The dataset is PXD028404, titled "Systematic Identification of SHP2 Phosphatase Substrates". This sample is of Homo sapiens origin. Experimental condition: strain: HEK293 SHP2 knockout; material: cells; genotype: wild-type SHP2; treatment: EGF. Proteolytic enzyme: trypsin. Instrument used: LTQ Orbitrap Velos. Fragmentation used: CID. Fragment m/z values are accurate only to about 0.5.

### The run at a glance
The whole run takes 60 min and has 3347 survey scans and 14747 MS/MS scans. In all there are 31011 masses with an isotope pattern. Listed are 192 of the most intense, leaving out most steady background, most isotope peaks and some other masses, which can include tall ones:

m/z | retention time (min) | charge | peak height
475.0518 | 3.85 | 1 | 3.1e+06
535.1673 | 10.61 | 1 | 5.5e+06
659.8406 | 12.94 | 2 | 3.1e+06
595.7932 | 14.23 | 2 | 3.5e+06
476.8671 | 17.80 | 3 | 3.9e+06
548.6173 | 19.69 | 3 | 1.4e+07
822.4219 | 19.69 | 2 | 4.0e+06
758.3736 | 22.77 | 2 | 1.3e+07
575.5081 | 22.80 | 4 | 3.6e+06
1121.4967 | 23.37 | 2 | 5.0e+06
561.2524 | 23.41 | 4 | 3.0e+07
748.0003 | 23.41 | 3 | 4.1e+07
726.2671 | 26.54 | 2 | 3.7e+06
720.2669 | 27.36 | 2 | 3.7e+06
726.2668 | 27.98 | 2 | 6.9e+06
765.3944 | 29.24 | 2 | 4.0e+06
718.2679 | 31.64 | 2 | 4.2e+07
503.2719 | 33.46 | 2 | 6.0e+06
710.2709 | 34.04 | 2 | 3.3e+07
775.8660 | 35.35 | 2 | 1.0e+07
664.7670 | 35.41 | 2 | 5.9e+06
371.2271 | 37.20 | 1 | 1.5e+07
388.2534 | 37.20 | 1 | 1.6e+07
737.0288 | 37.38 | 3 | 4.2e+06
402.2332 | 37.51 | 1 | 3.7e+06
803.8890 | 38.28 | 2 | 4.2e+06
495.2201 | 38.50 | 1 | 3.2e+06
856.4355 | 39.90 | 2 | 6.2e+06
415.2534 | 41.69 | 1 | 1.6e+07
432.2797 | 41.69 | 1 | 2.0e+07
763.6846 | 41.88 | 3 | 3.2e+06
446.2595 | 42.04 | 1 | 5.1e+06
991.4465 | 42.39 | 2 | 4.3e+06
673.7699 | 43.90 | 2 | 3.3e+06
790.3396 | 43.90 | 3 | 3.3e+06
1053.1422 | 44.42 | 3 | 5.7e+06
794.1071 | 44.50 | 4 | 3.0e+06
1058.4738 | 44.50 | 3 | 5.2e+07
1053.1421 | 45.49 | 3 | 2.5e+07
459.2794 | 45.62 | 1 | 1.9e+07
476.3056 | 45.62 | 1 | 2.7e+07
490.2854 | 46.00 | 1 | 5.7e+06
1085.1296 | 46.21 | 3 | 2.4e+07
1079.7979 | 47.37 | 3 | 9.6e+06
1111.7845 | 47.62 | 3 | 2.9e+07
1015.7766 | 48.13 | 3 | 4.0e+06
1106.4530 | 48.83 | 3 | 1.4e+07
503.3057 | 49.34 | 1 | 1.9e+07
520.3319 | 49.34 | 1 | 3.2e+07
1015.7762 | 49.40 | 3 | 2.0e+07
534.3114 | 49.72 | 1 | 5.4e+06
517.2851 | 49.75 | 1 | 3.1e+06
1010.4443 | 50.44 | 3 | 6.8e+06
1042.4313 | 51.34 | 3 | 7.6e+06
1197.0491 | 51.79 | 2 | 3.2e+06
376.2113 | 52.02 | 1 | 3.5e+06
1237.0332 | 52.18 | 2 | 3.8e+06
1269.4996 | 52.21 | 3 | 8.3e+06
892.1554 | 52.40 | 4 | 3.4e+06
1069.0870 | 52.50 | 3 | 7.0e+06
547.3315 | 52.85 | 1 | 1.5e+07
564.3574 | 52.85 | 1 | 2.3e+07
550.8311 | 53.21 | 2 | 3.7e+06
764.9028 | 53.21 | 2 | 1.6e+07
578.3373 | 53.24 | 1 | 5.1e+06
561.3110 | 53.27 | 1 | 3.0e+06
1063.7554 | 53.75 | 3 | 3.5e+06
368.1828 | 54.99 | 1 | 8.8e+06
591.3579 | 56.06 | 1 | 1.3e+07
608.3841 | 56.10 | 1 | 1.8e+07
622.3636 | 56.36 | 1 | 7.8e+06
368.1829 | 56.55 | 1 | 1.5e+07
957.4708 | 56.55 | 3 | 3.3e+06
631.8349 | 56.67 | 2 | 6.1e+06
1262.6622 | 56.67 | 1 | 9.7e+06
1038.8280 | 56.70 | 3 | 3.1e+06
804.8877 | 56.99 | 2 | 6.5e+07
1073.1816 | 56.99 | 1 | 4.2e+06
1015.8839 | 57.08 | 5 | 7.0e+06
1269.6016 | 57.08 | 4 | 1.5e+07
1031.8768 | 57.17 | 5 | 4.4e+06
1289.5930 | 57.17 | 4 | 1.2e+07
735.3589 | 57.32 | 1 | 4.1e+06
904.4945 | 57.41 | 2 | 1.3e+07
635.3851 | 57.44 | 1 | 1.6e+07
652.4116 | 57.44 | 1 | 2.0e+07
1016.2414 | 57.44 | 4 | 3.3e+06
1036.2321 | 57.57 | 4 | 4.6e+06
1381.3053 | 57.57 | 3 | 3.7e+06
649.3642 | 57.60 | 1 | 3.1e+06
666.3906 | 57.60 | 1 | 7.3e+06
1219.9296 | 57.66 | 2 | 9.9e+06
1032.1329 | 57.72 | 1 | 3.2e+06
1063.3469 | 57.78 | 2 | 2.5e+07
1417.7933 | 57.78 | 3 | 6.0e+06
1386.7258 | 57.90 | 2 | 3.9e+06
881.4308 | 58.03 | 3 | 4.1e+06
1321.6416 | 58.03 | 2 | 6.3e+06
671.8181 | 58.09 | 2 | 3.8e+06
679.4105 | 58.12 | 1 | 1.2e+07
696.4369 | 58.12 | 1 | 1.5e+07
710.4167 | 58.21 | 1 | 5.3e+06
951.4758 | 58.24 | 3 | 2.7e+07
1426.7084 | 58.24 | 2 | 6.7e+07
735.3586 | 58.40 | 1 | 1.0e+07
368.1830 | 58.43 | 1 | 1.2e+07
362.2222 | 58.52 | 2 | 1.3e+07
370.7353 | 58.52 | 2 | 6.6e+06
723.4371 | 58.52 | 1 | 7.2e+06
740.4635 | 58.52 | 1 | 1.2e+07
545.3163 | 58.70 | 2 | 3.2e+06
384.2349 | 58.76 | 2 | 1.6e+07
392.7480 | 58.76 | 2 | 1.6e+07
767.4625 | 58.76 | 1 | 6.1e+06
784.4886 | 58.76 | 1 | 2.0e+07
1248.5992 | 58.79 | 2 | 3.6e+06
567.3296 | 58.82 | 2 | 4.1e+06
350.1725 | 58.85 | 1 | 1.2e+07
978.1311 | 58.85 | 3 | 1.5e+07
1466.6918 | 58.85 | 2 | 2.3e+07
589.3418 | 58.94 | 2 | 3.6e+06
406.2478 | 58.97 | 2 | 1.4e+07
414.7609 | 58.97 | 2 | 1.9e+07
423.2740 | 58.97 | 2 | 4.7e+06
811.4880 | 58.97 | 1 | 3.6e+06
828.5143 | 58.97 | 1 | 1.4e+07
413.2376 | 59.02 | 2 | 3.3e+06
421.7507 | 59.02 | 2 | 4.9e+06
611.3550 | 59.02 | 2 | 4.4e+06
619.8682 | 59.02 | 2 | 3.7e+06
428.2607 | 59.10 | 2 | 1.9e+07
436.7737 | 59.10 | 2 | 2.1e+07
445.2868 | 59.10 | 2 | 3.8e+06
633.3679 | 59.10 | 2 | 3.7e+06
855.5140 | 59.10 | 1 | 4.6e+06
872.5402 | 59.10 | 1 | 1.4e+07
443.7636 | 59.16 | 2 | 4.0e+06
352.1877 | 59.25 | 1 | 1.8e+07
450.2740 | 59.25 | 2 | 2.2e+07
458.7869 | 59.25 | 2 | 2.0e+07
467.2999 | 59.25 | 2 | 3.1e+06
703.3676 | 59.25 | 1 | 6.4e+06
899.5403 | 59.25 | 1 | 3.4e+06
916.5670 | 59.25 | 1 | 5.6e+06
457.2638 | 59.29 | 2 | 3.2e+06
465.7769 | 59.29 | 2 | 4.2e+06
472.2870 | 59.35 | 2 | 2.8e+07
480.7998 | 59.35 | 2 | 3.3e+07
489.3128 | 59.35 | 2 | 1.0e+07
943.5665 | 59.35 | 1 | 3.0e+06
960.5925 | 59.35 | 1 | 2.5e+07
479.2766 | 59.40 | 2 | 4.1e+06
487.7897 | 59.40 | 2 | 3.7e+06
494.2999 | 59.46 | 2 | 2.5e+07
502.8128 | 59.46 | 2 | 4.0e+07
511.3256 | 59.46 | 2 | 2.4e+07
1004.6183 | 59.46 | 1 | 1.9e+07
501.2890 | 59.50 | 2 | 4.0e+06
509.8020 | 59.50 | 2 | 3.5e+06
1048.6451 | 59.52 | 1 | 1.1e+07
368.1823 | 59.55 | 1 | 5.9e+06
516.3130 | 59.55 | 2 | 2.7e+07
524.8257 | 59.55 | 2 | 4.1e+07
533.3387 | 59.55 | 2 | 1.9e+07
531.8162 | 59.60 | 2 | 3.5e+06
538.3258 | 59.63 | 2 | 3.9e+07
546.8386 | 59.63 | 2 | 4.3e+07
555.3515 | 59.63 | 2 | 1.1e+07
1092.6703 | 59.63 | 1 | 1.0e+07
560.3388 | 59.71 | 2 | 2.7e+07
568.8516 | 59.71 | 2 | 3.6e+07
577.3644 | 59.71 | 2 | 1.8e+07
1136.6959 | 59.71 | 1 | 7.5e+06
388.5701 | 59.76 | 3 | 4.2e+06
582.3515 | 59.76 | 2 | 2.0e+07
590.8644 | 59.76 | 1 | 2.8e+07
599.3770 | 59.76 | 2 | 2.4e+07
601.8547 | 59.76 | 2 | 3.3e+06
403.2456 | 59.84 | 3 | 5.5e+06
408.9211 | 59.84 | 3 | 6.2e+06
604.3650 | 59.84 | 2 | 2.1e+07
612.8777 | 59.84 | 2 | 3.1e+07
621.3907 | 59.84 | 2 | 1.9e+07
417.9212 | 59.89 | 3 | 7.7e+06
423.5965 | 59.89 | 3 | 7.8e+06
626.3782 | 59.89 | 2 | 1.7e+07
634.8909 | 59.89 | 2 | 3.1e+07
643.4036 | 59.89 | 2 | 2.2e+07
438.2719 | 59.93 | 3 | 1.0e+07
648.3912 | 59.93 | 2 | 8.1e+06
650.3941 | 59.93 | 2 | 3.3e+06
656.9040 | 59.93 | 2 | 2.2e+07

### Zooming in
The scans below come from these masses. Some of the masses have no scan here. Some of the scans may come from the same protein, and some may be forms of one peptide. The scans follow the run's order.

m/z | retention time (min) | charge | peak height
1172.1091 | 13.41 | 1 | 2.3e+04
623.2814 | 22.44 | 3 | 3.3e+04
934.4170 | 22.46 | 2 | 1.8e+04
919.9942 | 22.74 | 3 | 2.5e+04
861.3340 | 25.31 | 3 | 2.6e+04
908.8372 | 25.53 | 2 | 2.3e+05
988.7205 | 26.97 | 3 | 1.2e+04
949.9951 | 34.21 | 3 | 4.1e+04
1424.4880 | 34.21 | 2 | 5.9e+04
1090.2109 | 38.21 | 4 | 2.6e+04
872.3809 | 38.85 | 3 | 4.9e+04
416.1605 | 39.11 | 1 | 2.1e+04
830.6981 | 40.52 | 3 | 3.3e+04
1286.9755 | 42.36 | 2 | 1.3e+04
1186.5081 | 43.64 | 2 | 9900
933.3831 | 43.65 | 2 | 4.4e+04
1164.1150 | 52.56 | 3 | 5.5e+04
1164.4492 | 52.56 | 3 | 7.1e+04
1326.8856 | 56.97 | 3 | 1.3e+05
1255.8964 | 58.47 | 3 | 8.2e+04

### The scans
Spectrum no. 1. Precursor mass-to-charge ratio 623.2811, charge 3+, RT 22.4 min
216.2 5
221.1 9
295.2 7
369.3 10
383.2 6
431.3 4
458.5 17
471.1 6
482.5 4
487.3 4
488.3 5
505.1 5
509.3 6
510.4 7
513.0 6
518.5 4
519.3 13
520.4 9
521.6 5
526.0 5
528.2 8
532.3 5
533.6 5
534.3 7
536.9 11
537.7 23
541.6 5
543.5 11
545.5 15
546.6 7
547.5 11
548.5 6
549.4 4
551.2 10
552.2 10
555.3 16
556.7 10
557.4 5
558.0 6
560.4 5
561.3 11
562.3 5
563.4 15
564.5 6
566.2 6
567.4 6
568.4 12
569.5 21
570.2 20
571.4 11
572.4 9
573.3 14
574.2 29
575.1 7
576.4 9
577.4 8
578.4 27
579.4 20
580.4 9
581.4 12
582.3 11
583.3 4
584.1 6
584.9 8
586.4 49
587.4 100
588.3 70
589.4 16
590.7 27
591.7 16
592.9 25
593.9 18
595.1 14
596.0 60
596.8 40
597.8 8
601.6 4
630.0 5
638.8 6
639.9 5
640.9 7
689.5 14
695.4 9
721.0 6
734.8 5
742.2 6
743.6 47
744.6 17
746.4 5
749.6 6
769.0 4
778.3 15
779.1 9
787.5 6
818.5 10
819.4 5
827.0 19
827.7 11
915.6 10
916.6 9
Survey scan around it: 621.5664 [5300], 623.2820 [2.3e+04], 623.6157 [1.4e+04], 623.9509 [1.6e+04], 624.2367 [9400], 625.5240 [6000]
Assigned peaks: 216.2 b2+ | 383.2 b3+ | 458.5 y8++ | 487.3 y4+ | 560.4 y10++ | 640.9 b11++ | 689.5 y6+ | 743.6 y13++ | 818.5 y7+ | 819.4 y7+ isotope | 827.0 y14++ | 915.6 y8+
Proposed sequence: SQS[+79.9663]PLRGM[+15.9949]PETTQPDK (high, 95%)
Source protein: BAG family molecular chaperone regulator 3 (BAG3, O95817)

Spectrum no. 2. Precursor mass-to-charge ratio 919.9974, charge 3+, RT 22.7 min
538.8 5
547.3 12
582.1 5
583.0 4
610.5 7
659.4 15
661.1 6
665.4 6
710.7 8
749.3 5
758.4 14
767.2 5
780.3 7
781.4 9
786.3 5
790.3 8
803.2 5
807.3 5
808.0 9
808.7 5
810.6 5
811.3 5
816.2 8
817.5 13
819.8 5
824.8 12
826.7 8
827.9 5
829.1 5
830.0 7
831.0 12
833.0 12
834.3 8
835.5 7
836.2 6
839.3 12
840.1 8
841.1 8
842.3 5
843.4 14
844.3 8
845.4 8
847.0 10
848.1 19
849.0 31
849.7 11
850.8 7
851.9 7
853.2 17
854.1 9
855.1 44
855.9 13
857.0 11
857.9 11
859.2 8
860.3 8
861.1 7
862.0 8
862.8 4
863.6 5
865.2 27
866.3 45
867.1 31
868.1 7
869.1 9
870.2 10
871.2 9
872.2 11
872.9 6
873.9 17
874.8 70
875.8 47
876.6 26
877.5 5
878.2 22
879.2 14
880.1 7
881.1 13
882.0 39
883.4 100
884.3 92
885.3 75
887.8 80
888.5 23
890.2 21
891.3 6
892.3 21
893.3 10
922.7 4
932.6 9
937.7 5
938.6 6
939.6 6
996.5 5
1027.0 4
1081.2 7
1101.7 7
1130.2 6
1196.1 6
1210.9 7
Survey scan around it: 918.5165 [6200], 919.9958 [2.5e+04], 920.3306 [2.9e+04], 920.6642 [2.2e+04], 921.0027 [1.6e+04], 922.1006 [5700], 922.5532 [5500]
Assigned peaks: 547.3 y10++ | 659.4 y12++ | 665.4 y6+ | 780.3 y7+ | 839.3 y15++ | 882.0 b16++ | 887.8 prec-H3PO4+++ | 996.5 y9+
Proposed sequence: LQEEGGGS[+79.9663]DEEETGS[+79.9663]PSEDGM[+15.9949]QSAR (moderate, 70%); alternatively LQEEGGGSDEEET[+79.9663]GS[+79.9663]PSEDGM[+15.9949]QSAR (very low, 10%)
The doubt is over which residue is modified.
Source protein: Periodic tryptophan protein 1 homolog (PWP1, Q13610)

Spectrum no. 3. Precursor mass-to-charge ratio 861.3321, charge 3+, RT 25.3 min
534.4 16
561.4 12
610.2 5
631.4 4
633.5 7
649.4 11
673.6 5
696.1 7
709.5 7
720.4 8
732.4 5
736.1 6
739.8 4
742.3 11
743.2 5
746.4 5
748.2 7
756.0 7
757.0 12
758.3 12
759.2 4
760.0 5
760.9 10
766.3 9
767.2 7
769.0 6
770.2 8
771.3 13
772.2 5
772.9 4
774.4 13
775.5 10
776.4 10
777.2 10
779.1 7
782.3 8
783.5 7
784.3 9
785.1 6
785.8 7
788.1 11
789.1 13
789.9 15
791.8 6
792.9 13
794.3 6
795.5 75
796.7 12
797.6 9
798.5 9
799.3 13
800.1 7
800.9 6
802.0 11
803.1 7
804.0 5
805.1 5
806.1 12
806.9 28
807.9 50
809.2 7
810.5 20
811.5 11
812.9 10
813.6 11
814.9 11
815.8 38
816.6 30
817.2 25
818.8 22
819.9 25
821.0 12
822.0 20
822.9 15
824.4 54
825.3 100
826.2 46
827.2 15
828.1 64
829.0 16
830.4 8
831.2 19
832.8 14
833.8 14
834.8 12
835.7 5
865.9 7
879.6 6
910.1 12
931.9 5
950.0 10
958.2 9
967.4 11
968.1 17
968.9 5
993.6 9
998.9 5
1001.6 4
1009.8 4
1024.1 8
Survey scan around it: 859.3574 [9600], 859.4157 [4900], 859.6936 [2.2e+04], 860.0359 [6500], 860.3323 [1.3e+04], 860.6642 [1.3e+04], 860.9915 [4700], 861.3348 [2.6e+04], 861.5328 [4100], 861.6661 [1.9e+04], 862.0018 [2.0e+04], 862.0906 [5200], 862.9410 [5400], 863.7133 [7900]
Assigned peaks: 534.4 y5+ | 633.5 y6+ | 649.4 b6+ | 720.4 y7+ | 825.3 b16-H3PO4++
Proposed sequence: GTM[+15.9949]DDIS[+79.9663]QEEGSSQGEDSVSGSQR (low, 40%); alternatively GTM[+15.9949]DDISQEEGSS[+79.9663]QGEDSVSGSQR (very low, 35%); alternatively GTM[+15.9949]DDISQEEGS[+79.9663]SQGEDSVSGSQR (very low, 10%)
The doubt is over which residue is modified.
Source protein: Structural maintenance of chromosomes protein 1A (SMC1A, Q14683)

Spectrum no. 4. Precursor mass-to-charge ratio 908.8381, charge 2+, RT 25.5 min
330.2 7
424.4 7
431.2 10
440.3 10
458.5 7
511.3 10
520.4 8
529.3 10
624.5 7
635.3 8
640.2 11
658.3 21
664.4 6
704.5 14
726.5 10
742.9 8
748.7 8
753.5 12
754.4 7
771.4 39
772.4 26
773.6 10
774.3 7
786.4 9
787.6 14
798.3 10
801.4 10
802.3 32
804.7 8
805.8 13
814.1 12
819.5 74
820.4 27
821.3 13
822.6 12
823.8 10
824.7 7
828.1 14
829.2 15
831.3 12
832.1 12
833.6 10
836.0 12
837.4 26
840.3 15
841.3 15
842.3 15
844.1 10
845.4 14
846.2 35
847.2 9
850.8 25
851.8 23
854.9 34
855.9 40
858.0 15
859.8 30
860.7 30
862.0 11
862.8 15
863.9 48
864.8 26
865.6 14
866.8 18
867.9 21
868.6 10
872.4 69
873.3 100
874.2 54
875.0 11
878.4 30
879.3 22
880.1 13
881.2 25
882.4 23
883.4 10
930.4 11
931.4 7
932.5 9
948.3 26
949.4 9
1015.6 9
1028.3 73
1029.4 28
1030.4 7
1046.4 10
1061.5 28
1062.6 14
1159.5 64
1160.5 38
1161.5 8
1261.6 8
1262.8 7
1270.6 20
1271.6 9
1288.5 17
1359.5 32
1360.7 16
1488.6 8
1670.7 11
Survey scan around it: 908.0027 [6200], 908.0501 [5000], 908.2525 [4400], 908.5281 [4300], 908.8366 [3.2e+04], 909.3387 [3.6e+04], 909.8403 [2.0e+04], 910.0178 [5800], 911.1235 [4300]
Assigned peaks: 440.3 b5-H2O+ | 458.5 b5+ | 511.3 b6-H2O+ | 520.4 y4+ | 529.3 b6+ | 635.3 y5+ | 640.2 b7-H2O+ | 658.3 b7+ | 753.5 b8-H2O+ | 754.4 b8-H2O+ isotope | 771.4 b8+ | 802.3 y6+ | 819.5 y7-H3PO4+ | 820.4 y7-H3PO4+ isotope | 859.8 prec-H3PO4++ | 882.4 b9-H2O+ | 883.4 b9-H2O+ isotope | 948.3 y8-H3PO4+ | 949.4 y8-H3PO4+ isotope | 1015.6 b10+ | 1046.4 y8+ | 1061.5 y9-H3PO4+ | 1062.6 y9-H3PO4+ isotope | 1159.5 y9+ | 1160.5 y9+ isotope | 1261.6 y11-H3PO4+ | 1262.8 y11-H3PO4+ isotope | 1288.5 y10+ | 1359.5 y11+ | 1360.7 y11+ isotope | 1488.6 y12+ | 1670.7 b15+
Proposed sequence: GAAEEAELEDS[+79.9663]DDEEK (very high, 99%)
Source protein: Tuftelin-interacting protein 11 (TFIP11, Q9UBB9)

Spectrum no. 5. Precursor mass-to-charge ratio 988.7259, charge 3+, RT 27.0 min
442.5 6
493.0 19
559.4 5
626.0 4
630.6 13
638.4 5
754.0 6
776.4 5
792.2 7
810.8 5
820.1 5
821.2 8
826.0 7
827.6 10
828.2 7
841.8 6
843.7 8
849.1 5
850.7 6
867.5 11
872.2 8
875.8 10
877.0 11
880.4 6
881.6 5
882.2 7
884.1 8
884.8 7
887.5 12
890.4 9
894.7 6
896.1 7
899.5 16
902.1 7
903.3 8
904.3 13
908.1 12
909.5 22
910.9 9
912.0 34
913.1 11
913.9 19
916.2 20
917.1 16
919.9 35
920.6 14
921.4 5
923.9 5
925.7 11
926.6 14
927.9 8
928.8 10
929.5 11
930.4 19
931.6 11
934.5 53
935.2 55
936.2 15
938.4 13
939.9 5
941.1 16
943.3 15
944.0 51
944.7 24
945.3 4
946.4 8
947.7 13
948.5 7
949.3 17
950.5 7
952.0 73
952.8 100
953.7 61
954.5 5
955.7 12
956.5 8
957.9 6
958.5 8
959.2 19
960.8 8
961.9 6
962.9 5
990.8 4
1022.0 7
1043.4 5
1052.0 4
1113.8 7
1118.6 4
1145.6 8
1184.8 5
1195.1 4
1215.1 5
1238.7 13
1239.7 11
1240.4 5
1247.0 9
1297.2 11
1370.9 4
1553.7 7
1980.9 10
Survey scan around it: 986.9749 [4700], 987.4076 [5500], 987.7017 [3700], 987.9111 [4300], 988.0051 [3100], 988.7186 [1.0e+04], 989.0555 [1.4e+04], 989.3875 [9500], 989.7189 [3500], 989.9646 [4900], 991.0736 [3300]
Assigned peaks: 493.0 y10++ | 559.4 y6+ | 827.6 y16++ | 841.8 b15-H3PO4++ | 887.5 y9+ | 926.6 b16++ or y18-NH3++ | 935.2 y18++ | 941.1 y26+++ | 949.3 b8-H2O+ | 1247.0 y24-H3PO4++ | 1980.9 y19-NH3+ or b17+
Proposed sequence: [+42.0106]-TTES[+79.9663]GS[+79.9663]DSESKPDQEAEPQEAAGAQGR (low, 45%); alternatively [+42.0106]-TTESGS[+79.9663]DS[+79.9663]ESKPDQEAEPQEAAGAQGR (very low, 10%); alternatively [+42.0106]-T[+79.9663]TES[+79.9663]GSDSESKPDQEAEPQEAAGAQGR (very low, 5%); alternatively [+42.0106]-T[+79.9663]TESGS[+79.9663]DSESKPDQEAEPQEAAGAQGR (very low, 5%)
The doubt is over which residue is modified.
Source protein: Isoform 2 of Band 4.1-like protein 3 (EPB41L3, Q9Y2J2-2) (or a close relative), if the peptide is right

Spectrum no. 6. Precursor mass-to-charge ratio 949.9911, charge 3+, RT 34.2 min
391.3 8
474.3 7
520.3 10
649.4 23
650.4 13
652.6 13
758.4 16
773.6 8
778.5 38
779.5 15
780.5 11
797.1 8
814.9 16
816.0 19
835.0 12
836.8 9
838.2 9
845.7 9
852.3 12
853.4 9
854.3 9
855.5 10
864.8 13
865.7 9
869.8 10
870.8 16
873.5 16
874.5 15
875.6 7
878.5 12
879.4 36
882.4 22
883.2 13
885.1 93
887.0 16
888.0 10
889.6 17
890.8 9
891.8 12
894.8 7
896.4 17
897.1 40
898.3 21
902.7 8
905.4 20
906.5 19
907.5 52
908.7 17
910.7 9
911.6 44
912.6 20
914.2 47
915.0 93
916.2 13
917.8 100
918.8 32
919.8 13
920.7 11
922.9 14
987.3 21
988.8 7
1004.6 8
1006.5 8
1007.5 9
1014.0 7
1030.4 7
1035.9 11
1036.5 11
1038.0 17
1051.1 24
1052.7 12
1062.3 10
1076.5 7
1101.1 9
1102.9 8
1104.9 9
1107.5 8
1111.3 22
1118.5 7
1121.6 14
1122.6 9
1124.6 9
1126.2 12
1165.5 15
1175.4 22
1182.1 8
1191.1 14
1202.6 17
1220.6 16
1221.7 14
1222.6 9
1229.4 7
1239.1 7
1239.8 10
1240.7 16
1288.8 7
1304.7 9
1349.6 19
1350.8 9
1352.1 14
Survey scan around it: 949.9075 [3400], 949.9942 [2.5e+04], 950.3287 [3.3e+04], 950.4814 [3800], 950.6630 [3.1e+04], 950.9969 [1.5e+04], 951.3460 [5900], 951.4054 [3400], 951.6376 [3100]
Assigned peaks: 391.3 y3+ | 520.3 y4+ | 649.4 y5+ | 650.4 y5+ isotope | 778.5 y6+ | 779.5 y6+ isotope | 814.9 y12++ | 907.5 y7+ | 908.7 y7+ isotope | 917.8 prec-H3PO4+++ | 1006.5 b9+ | 1035.9 b17++ | 1036.5 y8+ | 1121.6 b10+ | 1122.6 b10+ isotope | 1165.5 y9+ | 1220.6 b11+ | 1221.7 b11+ isotope | 1229.4 b20++ | 1239.8 y19++ | 1349.6 b12+
Proposed sequence: VSALEEDM[+15.9949]DDVES[+79.9663]S[+79.9663]EEEEEEDEK (very high, 99%)
Source protein: Pre-mRNA-splicing factor 38A (PRPF38A, Q8NAV1)

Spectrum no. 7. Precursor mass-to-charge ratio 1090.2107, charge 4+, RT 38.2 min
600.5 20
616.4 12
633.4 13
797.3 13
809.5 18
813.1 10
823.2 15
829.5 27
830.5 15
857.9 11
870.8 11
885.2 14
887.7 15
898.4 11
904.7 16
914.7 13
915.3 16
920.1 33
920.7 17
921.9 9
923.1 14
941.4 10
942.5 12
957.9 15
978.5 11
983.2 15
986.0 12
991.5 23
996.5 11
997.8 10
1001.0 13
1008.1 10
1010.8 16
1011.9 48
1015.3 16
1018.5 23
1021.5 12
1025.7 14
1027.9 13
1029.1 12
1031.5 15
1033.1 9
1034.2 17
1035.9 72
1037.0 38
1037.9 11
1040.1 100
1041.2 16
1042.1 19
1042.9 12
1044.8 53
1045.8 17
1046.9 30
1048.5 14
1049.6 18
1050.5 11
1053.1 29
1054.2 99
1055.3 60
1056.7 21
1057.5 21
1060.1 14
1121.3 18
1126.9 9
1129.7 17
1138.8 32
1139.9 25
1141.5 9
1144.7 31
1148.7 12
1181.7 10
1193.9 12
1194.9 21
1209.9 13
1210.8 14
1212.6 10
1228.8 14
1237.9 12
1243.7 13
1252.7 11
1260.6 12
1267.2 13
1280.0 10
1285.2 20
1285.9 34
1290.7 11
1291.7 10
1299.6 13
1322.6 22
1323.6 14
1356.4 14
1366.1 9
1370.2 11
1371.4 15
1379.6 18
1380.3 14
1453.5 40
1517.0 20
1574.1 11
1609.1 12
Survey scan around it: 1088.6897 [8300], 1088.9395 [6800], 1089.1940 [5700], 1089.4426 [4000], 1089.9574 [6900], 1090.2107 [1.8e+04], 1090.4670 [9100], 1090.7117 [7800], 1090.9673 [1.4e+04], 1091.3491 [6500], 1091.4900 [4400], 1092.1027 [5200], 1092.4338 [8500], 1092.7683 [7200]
Assigned peaks: 633.4 y5+ | 809.5 b14++ or y14-H3PO4++ | 829.5 y7+ | 830.5 y7+ isotope | 887.7 b16++ | 920.1 b25+++ | 923.1 b17++ | 996.5 y8+ | 1011.9 b27+++ | 1129.7 b20++ | 1285.9 b23++ | 1453.5 y12+ | 1517.0 b27++ | 1574.1 b28++
Proposed sequence: GEFEHSETREGETQGVAFEHESPADFQNSQS[+79.9663]PVQDQDK as its M+1 isotope (moderate, 75%); alternatively GEFEHSETREGETQGVAFEHESPADFQNS[+79.9663]QSPVQDQDK as its M+1 isotope (very low, 15%); alternatively GEFEHSETREGETQGVAFEHES[+79.9663]PADFQNSQSPVQDQDK as its M+1 isotope (very low, 10%)
The doubt is over which residue is modified.
Source protein: RNA-binding protein 6 (RBM6, P78332)

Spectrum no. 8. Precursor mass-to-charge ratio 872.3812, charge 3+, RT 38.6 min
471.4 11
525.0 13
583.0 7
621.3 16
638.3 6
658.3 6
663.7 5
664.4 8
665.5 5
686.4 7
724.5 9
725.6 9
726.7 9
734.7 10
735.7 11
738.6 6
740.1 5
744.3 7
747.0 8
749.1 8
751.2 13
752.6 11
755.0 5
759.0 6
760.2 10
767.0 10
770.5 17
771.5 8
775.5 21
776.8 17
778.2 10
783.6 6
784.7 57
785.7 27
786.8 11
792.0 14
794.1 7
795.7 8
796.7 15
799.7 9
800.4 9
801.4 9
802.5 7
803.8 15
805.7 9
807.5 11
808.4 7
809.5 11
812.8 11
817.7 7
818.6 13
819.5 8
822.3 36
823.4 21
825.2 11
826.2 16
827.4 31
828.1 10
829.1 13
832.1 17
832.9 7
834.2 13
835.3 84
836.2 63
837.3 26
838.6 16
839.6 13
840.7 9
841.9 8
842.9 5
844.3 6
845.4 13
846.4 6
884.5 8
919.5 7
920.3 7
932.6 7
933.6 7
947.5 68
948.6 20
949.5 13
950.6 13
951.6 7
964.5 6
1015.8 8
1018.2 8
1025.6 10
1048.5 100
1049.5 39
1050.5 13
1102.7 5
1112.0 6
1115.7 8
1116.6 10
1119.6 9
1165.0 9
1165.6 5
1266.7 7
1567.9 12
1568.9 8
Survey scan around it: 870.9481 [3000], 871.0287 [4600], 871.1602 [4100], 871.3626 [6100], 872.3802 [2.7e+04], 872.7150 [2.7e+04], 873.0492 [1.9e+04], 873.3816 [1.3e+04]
Assigned peaks: 471.4 y5+ | 525.0 y10++ | 621.3 y6-NH3+ | 638.3 y6+ | 658.3 y13-H3PO4++ | 664.4 b6+ | 724.5 y8-H3PO4+ | 749.1 b14++ | 751.2 y14++ or b7+ | 775.5 b15-H2O++ | 784.7 b15++ | 822.3 y8+ | 823.4 y8+ isotope | 835.3 y16++ | 919.5 a9+ | 947.5 b9+ | 948.6 b9+ isotope | 950.6 y10-H3PO4+ | 1048.5 y10+ | 1049.5 y10+ isotope | 1115.7 b11+ | 1119.6 y11+ | 1266.7 y12+ | 1567.9 b15+ | 1568.9 b15+ isotope
Proposed sequence: SRSAM[+15.9949]DSPVPASM[+15.9949]FAPEPSS[+79.9663]PGAAR (high, 95%)
Source protein: GTP-binding protein 1 (GTPBP1, O00178)

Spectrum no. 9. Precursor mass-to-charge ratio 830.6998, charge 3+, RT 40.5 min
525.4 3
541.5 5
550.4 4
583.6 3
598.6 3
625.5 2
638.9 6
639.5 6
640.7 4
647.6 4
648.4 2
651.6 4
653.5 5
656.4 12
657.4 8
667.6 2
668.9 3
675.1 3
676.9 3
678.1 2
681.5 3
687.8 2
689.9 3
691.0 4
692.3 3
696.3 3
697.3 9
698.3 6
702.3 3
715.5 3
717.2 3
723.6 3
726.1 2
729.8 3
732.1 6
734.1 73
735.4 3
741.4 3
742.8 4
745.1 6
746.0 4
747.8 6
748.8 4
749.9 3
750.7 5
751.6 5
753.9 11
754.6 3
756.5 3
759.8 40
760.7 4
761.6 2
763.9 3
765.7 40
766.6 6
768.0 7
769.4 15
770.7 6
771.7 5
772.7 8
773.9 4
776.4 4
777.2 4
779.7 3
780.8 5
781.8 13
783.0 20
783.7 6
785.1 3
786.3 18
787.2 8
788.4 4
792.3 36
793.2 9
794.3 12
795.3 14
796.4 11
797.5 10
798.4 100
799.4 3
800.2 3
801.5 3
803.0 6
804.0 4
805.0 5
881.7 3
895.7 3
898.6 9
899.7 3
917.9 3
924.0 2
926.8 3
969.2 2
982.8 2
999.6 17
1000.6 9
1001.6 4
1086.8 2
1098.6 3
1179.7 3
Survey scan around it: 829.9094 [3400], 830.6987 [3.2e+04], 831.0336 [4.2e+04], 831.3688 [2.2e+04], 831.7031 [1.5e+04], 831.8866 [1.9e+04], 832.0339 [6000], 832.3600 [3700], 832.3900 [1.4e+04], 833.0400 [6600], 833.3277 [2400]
Assigned peaks: 550.4 b4+ | 656.4 y6+ | 697.3 b11++ or b12-H3PO4++ | 769.4 y7+ | 798.4 prec-H3PO4+++ | 898.6 y8+ | 899.7 y8+ isotope | 999.6 y9+ | 1000.6 y9+ isotope | 1098.6 y10+
Proposed sequence: LLRS[+79.9663]QSES[+79.9663]SDEVTELDLSHGK (very low, 30%); alternatively LLRSQS[+79.9663]ES[+79.9663]SDEVTELDLSHGK (very low, 25%); alternatively LLRS[+79.9663]QSESS[+79.9663]DEVTELDLSHGK (very low, 25%); alternatively LLRSQS[+79.9663]ESS[+79.9663]DEVTELDLSHGK (very low, 20%)
The doubt is over which residue is modified.
Source protein: C2 domain-containing protein 5 (C2CD5, Q86YS7)

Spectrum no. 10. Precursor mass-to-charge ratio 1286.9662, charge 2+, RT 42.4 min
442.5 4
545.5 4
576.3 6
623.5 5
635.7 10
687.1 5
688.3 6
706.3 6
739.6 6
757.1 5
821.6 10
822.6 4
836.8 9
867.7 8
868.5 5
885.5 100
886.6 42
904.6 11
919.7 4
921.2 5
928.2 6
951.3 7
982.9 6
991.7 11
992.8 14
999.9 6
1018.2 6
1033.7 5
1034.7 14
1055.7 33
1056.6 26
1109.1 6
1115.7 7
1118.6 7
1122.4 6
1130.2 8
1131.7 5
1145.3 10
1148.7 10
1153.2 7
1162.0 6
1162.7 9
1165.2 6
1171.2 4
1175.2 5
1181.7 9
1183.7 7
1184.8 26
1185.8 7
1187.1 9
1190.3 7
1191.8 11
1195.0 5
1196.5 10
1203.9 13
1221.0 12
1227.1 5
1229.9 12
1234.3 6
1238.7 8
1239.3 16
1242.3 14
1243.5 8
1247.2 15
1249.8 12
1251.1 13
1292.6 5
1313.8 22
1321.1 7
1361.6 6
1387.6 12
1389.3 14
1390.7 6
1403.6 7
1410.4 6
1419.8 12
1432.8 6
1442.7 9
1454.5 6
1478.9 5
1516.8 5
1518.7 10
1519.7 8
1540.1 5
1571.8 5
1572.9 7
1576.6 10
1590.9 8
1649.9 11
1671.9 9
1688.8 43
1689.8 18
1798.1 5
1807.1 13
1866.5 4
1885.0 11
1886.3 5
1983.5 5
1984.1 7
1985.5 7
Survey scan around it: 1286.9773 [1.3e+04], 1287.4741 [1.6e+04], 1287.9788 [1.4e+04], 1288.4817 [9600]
Assigned peaks: 623.5 y5-H2O+ | 688.3 b7-H2O+ | 706.3 b7+ | 885.5 y7+ | 886.6 y7+ isotope | 904.6 b9-H3PO4+ | 1033.7 b10-H3PO4+ | 1055.7 y9+ | 1056.6 y9+ isotope | 1131.7 b10+ | 1162.7 b11-H3PO4+ | 1184.8 y10+ | 1185.8 y10+ isotope | 1187.1 y20-H2O++ | 1313.8 y11+ | 1361.6 a12+ | 1442.7 y12+ | 1518.7 b13+ | 1519.7 b13+ isotope | 1571.8 y13+ | 1590.9 b15-H3PO4+ | 1688.8 b15+ | 1689.8 b15+ isotope | 1885.0 y16-H3PO4+
Proposed sequence: [-17.0265]-QASASYDS[+79.9663]EEEEEGLPM[+15.9949]SYDEK (moderate, 70%); alternatively [-17.0265]-QAS[+79.9663]ASYDSEEEEEGLPM[+15.9949]SYDEK (very low, 10%); alternatively [-17.0265]-QASAS[+79.9663]YDSEEEEEGLPM[+15.9949]SYDEK (very low, 10%)
The doubt is over which residue is modified.
Source protein: Bromodomain-containing protein 3 (BRD3, Q15059)

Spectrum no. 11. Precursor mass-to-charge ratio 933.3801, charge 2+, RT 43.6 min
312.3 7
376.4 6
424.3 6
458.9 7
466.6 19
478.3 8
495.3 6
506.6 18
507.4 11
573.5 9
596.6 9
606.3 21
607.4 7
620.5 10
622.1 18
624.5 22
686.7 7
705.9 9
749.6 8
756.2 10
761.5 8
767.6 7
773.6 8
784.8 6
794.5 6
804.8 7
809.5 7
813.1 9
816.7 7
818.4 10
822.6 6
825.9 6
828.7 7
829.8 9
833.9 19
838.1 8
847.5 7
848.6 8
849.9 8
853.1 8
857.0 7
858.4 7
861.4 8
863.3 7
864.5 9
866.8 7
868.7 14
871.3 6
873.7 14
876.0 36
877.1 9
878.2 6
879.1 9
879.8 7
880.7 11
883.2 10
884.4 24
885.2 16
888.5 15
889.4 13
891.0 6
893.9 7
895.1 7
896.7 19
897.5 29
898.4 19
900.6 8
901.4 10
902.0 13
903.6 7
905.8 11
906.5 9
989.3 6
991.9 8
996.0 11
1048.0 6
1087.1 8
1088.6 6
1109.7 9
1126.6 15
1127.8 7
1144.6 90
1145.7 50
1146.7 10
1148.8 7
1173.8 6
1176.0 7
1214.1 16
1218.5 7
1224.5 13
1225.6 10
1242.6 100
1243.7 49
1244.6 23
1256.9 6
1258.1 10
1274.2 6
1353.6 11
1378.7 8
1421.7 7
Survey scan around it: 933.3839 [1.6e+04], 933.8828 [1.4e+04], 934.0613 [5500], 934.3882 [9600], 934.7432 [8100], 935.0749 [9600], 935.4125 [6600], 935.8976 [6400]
Assigned peaks: 506.6 y5+ | 596.6 a5+ | 620.5 y6+ | 622.1 y12++ | 624.5 b5+ | 686.7 y13++ | 749.6 y7+ | 864.5 y8+ | 903.6 y9-H2O+ | 1088.6 y10+ | 1144.6 y12-H3PO4+ | 1148.8 b11-H3PO4+ | 1242.6 y12+ | 1243.7 y12+ isotope | 1353.6 y13-H2O+
Proposed sequence: VTFFEPGS[+79.9663]GDENGTSNK (high, 95%)
Source protein: Double-stranded RNA-binding protein Staufen homolog 1 (STAU1, O95793)

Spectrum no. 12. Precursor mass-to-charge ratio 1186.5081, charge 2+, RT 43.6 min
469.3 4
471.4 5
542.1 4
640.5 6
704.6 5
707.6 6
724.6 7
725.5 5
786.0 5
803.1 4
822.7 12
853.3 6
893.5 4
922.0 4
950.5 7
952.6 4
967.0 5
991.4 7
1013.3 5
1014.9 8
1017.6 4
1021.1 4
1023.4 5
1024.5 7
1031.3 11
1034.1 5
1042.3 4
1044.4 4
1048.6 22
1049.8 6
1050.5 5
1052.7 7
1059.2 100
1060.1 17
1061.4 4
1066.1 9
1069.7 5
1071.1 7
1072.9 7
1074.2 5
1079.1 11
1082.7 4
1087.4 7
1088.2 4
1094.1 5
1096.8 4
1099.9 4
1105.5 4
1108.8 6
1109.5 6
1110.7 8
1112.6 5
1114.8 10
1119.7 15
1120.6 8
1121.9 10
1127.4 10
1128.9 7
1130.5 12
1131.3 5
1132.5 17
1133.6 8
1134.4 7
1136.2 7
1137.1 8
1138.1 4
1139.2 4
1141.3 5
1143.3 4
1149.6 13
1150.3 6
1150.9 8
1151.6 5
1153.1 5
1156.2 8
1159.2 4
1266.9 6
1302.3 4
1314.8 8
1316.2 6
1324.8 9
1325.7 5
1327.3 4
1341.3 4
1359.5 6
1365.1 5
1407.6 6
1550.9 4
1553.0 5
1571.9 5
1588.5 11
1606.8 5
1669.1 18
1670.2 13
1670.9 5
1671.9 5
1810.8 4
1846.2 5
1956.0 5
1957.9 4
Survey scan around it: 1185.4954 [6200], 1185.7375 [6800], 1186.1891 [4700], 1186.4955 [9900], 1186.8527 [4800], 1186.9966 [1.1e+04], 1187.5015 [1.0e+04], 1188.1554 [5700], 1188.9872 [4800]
Against scan 8, this peptide measures about 243.12 Da lighter. The peaks in common include scan 8's y5+, y8+, y10+, y11+ and y12+. Shifted by that mass: that scan's b9+ to 704.6 (b7+ here), b15+ to 1324.8 (b13+ here).
Assigned peaks: 471.4 y5+ | 704.6 b7+ | 724.6 y8-H3PO4+ | 725.5 y7+ | 822.7 y8+ | 950.5 y10-H3PO4+ | 1034.1 y20++ | 1048.6 y10+ | 1119.7 y11+ | 1120.6 y11+ isotope | 1266.9 y12+ | 1324.8 b13+ | 1325.7 b13+ isotope | 1550.9 b15+ | 1571.9 y15+ | 1669.1 y16+ | 1670.2 y16+ isotope | 1957.9 b20-H3PO4+
Proposed sequence: SAM[+15.9949]DSPVPASM[+15.9949]FAPEPSS[+79.9663]PGAAR (moderate, 80%); alternatively SAM[+15.9949]DSPVPASM[+15.9949]FAPEPS[+79.9663]SPGAAR (very low, 20%)
The doubt is over which residue is modified.
Source protein: GTP-binding protein 1 (GTPBP1, O00178)

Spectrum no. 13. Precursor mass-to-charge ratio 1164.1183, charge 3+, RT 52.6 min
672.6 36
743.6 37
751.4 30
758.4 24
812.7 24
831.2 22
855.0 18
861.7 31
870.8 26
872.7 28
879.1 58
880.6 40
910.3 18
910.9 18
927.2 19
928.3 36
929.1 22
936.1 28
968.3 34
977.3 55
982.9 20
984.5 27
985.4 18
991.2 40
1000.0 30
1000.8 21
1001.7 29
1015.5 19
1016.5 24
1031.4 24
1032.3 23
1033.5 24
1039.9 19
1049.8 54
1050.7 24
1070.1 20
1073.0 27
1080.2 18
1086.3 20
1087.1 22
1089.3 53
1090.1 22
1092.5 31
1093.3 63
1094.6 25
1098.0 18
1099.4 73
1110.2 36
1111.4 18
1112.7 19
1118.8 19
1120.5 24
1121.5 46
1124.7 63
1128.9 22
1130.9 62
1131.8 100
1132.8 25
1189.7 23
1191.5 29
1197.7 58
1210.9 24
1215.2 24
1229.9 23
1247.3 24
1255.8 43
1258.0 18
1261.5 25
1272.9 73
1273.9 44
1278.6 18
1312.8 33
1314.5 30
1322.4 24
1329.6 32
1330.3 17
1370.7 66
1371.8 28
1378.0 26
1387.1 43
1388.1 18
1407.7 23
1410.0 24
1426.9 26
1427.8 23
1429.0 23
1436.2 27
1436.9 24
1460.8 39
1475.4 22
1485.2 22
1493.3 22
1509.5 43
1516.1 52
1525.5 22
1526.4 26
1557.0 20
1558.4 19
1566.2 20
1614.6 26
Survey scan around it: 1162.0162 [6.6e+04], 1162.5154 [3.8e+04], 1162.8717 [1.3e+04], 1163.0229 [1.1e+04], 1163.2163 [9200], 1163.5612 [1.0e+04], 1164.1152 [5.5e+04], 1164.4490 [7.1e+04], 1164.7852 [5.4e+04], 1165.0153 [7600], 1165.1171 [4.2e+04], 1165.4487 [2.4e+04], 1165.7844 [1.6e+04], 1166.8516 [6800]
Assigned peaks: 672.6 y6+ | 743.6 y7+ | 751.4 b6+ | 855.0 y14++ | 872.7 y8+ | 977.3 y16++ | 1001.7 y9+ | 1098.0 y18++ | 1112.7 y10-H2O+ | 1131.8 prec-H3PO4+++ | 1255.8 y20++ | 1278.6 b10-H2O+ | 1370.7 y22++ | 1407.7 b11-H2O+ | 1558.4 y25++
Proposed sequence: VFEM[+15.9949]DIDDEWELDES[+79.9663]S[+79.9663]DEEEEASNKPVK (high, 85%); alternatively VFEM[+15.9949]DIDDEWELDES[+79.9663]SDEEEEAS[+79.9663]NKPVK (very low, 10%); alternatively VFEM[+15.9949]DIDDEWELDESS[+79.9663]DEEEEAS[+79.9663]NKPVK (very low, 5%)
The doubt is over which residue is modified.
Source protein: Anaphase-promoting complex subunit 4 (ANAPC4, Q9UJX5)

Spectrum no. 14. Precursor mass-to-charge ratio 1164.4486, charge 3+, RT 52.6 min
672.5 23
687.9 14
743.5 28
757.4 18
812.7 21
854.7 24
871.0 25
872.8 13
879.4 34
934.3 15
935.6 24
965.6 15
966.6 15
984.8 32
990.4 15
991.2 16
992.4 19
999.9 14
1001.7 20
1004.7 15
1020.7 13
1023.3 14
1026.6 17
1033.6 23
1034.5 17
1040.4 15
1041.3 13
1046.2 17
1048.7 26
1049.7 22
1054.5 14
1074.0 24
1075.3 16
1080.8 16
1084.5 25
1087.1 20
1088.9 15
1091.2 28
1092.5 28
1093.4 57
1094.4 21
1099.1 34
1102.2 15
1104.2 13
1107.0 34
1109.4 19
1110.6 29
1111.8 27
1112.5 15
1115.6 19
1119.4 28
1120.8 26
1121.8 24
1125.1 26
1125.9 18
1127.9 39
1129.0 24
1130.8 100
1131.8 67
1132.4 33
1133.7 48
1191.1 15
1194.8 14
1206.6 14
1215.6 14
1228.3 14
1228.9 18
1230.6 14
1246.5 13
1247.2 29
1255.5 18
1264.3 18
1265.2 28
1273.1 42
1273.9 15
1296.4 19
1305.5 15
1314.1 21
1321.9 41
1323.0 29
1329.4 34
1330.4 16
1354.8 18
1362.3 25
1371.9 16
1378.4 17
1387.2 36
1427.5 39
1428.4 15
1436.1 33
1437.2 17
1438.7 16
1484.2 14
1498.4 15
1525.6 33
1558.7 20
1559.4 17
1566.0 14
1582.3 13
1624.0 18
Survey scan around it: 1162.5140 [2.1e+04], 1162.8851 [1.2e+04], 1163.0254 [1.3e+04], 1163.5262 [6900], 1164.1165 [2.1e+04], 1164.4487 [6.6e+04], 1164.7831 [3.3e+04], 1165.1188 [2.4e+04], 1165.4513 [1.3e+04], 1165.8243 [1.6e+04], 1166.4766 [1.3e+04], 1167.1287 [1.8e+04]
Assigned peaks: 672.5 y6+ | 743.5 y7+ | 872.8 y8+ | 1001.7 y9+ | 1033.6 y17++ | 1092.5 b9-H2O+ | 1110.6 b9+ | 1130.8 y10+ | 1132.4 b18-H3PO4++ | 1191.1 y19++ | 1321.9 y22-H3PO4++ | 1427.5 y23++ | 1525.6 b25-H3PO4++ | 1624.0 b27-H3PO4++
Proposed sequence: VFEM[+15.9949]DIDDEWELDES[+79.9663]S[+79.9663]DEEEEASNKPVK as its M+1 isotope (high, 85%); alternatively VFEM[+15.9949]DIDDEWELDES[+79.9663]SDEEEEAS[+79.9663]NKPVK as its M+1 isotope (very low, 5%)
The doubt is over which residue is modified.
Source protein: Anaphase-promoting complex subunit 4 (ANAPC4, Q9UJX5)

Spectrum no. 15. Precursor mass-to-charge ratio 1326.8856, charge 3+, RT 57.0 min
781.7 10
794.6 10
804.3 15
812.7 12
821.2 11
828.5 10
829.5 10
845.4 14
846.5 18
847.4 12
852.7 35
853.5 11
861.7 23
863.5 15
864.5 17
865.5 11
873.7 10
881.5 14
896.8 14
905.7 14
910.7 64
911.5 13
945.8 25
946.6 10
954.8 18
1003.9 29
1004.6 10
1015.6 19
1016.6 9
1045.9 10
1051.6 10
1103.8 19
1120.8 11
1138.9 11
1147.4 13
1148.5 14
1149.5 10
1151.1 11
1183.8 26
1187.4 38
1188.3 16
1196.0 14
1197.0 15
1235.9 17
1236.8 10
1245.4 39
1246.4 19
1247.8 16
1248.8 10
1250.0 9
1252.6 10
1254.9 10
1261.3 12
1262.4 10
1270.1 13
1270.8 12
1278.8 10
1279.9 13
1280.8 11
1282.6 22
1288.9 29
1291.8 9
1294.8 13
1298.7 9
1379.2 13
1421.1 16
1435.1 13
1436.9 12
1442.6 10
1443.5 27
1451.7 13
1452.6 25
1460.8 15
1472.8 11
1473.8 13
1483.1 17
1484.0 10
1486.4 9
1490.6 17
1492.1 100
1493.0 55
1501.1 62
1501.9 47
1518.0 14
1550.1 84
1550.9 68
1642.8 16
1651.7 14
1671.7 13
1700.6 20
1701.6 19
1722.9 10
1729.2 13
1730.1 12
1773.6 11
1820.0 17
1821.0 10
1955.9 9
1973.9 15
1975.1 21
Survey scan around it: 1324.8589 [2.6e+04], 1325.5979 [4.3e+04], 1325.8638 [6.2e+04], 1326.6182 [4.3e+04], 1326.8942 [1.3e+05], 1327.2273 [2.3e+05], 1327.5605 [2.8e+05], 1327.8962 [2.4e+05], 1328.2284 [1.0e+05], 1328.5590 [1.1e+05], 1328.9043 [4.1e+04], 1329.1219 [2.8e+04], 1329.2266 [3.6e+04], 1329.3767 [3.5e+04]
Assigned peaks: 881.5 b9+ | 910.7 y15++ | 1103.8 y18++ | 1148.5 y9+ | 1245.4 y21++ | 1436.9 y24++ | 1490.6 b14+ | 1492.1 y25-H2O++ | 1501.1 y25++ | 1550.1 y26++ | 1651.7 y13+ or y28++ | 1973.9 b19+ | 1975.1 b19+ isotope
Proposed sequence: SNFSSGPGFPEYGYPADTVWPAM[+15.9949]EQVSS[+79.9663]RPTS[+79.9663]PEK (very low, 35%); alternatively SNFSSGPGFPEYGYPADTVWPAM[+15.9949]EQVS[+79.9663]SRPTS[+79.9663]PEK (very low, 30%); alternatively SNFSSGPGFPEYGYPADTVWPAM[+15.9949]EQVSSRPT[+79.9663]S[+79.9663]PEK (very low, 10%); alternatively SNFSSGPGFPEYGYPADTVWPAM[+15.9949]EQVS[+79.9663]S[+79.9663]RPTSPEK (very low, 5%)
The doubt is over which residue is modified.
Source protein: Protein transport protein Sec16A (SEC16A, O15027)

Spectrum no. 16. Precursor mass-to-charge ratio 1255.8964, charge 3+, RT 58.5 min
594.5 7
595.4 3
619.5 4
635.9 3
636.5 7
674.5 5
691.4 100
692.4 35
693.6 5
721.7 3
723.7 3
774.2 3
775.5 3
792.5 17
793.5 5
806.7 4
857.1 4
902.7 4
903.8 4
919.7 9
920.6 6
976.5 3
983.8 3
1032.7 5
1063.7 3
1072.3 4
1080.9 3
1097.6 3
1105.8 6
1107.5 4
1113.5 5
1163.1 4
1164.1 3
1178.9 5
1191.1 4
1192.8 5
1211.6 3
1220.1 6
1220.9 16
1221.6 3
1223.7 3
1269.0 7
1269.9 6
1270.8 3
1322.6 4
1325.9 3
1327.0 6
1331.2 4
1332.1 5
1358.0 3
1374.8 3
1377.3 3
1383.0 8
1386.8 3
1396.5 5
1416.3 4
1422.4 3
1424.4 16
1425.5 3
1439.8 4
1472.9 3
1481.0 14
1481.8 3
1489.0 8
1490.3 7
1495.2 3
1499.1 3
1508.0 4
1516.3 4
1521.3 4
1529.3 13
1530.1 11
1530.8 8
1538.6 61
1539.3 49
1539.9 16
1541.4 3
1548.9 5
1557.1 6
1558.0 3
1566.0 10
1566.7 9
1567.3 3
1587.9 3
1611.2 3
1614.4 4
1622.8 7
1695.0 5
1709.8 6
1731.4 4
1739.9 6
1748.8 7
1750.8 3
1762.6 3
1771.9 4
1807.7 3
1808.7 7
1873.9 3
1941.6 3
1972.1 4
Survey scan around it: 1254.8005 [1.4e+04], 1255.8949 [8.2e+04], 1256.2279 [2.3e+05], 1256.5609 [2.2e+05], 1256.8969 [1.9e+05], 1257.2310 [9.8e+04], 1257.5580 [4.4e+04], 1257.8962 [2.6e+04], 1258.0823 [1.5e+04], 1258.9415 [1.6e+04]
Assigned peaks: 594.5 y5+ | 595.4 y5+ isotope | 619.5 b6-NH3+ | 636.5 b6+ | 691.4 y6+ | 692.4 y6+ isotope | 792.5 y7+ | 793.5 y7+ isotope | 806.7 b8+ | 919.7 b9+ | 1105.8 b11+ | 1192.8 y19++ | 1220.9 y20++ or b22-H2O++ | 1269.0 b12+ | 1269.9 b12+ isotope | 1325.9 b13+ | 1331.2 y22++ | 1383.0 b14+ | 1424.4 y24++ | 1481.0 y25++ or b15-NH3+ | 1529.3 b27-H2O++ | 1538.6 b27++ | 1566.0 y27++ or y13+ | 1695.0 y14+
Proposed sequence: VVNPLIGLLGEYGGDS[+79.9663]DYEEEEEEEQTPPPQPR (low, 60%); alternatively VVNPLIGLLGEYGGDSDY[+79.9663]EEEEEEEQTPPPQPR (low, 40%)
The doubt is over which residue is modified.
Source protein: RNA-binding protein 6 (RBM6, P78332)

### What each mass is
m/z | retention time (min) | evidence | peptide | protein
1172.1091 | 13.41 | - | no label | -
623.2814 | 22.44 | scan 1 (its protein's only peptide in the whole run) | SQS[+79.9663]PLRGM[+15.9949]PETTQPDK | BAG3 (rests on one peptide)
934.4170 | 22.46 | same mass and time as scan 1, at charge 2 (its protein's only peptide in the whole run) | SQS[+79.9663]PLRGM[+15.9949]PETTQPDK | BAG3 (rests on one peptide)
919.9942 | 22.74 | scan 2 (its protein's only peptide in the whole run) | LQEEGGGS[+79.9663]DEEETGS[+79.9663]PSEDGM[+15.9949]QSAR (site uncertain) | PWP1 (rests on one peptide)
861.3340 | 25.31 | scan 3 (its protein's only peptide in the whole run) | GTM[+15.9949]DDIS[+79.9663]QEEGSSQGEDSVSGSQR (site uncertain) | SMC1A (rests on one peptide)
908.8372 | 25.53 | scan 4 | GAAEEAELEDS[+79.9663]DDEEK | TFIP11
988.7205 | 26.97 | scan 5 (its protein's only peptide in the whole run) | [+42.0106]-TTES[+79.9663]GS[+79.9663]DSESKPDQEAEPQEAAGAQGR (only a guess) | EPB41L3 (or a close relative), if the peptide is right (rests on one peptide)
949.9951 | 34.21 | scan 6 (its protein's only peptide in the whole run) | VSALEEDM[+15.9949]DDVES[+79.9663]S[+79.9663]EEEEEEDEK | PRPF38A (rests on one peptide)
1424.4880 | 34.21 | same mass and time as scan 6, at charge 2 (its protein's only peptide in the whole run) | VSALEEDM[+15.9949]DDVES[+79.9663]S[+79.9663]EEEEEEDEK | PRPF38A (rests on one peptide)
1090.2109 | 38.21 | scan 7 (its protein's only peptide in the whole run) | GEFEHSETREGETQGVAFEHESPADFQNSQS[+79.9663]PVQDQDK as its M+1 isotope (site uncertain) | RBM6 (rests on one peptide)
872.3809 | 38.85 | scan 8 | SRSAM[+15.9949]DSPVPASM[+15.9949]FAPEPSS[+79.9663]PGAAR | GTPBP1
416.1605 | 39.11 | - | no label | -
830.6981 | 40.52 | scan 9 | LLRS[+79.9663]QSES[+79.9663]SDEVTELDLSHGK (site uncertain) | C2CD5
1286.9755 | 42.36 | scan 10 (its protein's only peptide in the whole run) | [-17.0265]-QASASYDS[+79.9663]EEEEEGLPM[+15.9949]SYDEK (site uncertain) | BRD3 (rests on one peptide)
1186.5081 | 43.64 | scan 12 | SAM[+15.9949]DSPVPASM[+15.9949]FAPEPSS[+79.9663]PGAAR (site uncertain) | GTPBP1
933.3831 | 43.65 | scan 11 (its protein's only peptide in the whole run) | VTFFEPGS[+79.9663]GDENGTSNK | STAU1 (rests on one peptide)
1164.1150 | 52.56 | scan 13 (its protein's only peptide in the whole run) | VFEM[+15.9949]DIDDEWELDES[+79.9663]S[+79.9663]DEEEEASNKPVK (site uncertain) | ANAPC4 (rests on one peptide)
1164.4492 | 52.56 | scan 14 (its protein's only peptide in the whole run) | VFEM[+15.9949]DIDDEWELDES[+79.9663]S[+79.9663]DEEEEASNKPVK as its M+1 isotope (site uncertain) | ANAPC4 (rests on one peptide)
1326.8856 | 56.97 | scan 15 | SNFSSGPGFPEYGYPADTVWPAM[+15.9949]EQVSS[+79.9663]RPTS[+79.9663]PEK (site uncertain) | SEC16A
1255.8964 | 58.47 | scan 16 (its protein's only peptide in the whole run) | VVNPLIGLLGEYGGDS[+79.9663]DYEEEEEEEQTPPPQPR (site uncertain) | RBM6 (rests on one peptide)

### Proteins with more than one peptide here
- Scans 7 and 16: 2 peptides of RNA-binding protein 6 (RBM6, P78332). These scans cover residues 332-369 and 897-929 of its 1123 residues.
- Scans 8 and 12: 2 peptides of GTP-binding protein 1 (GTPBP1, O00178). These scans cover residues 6-30 of its 669 residues.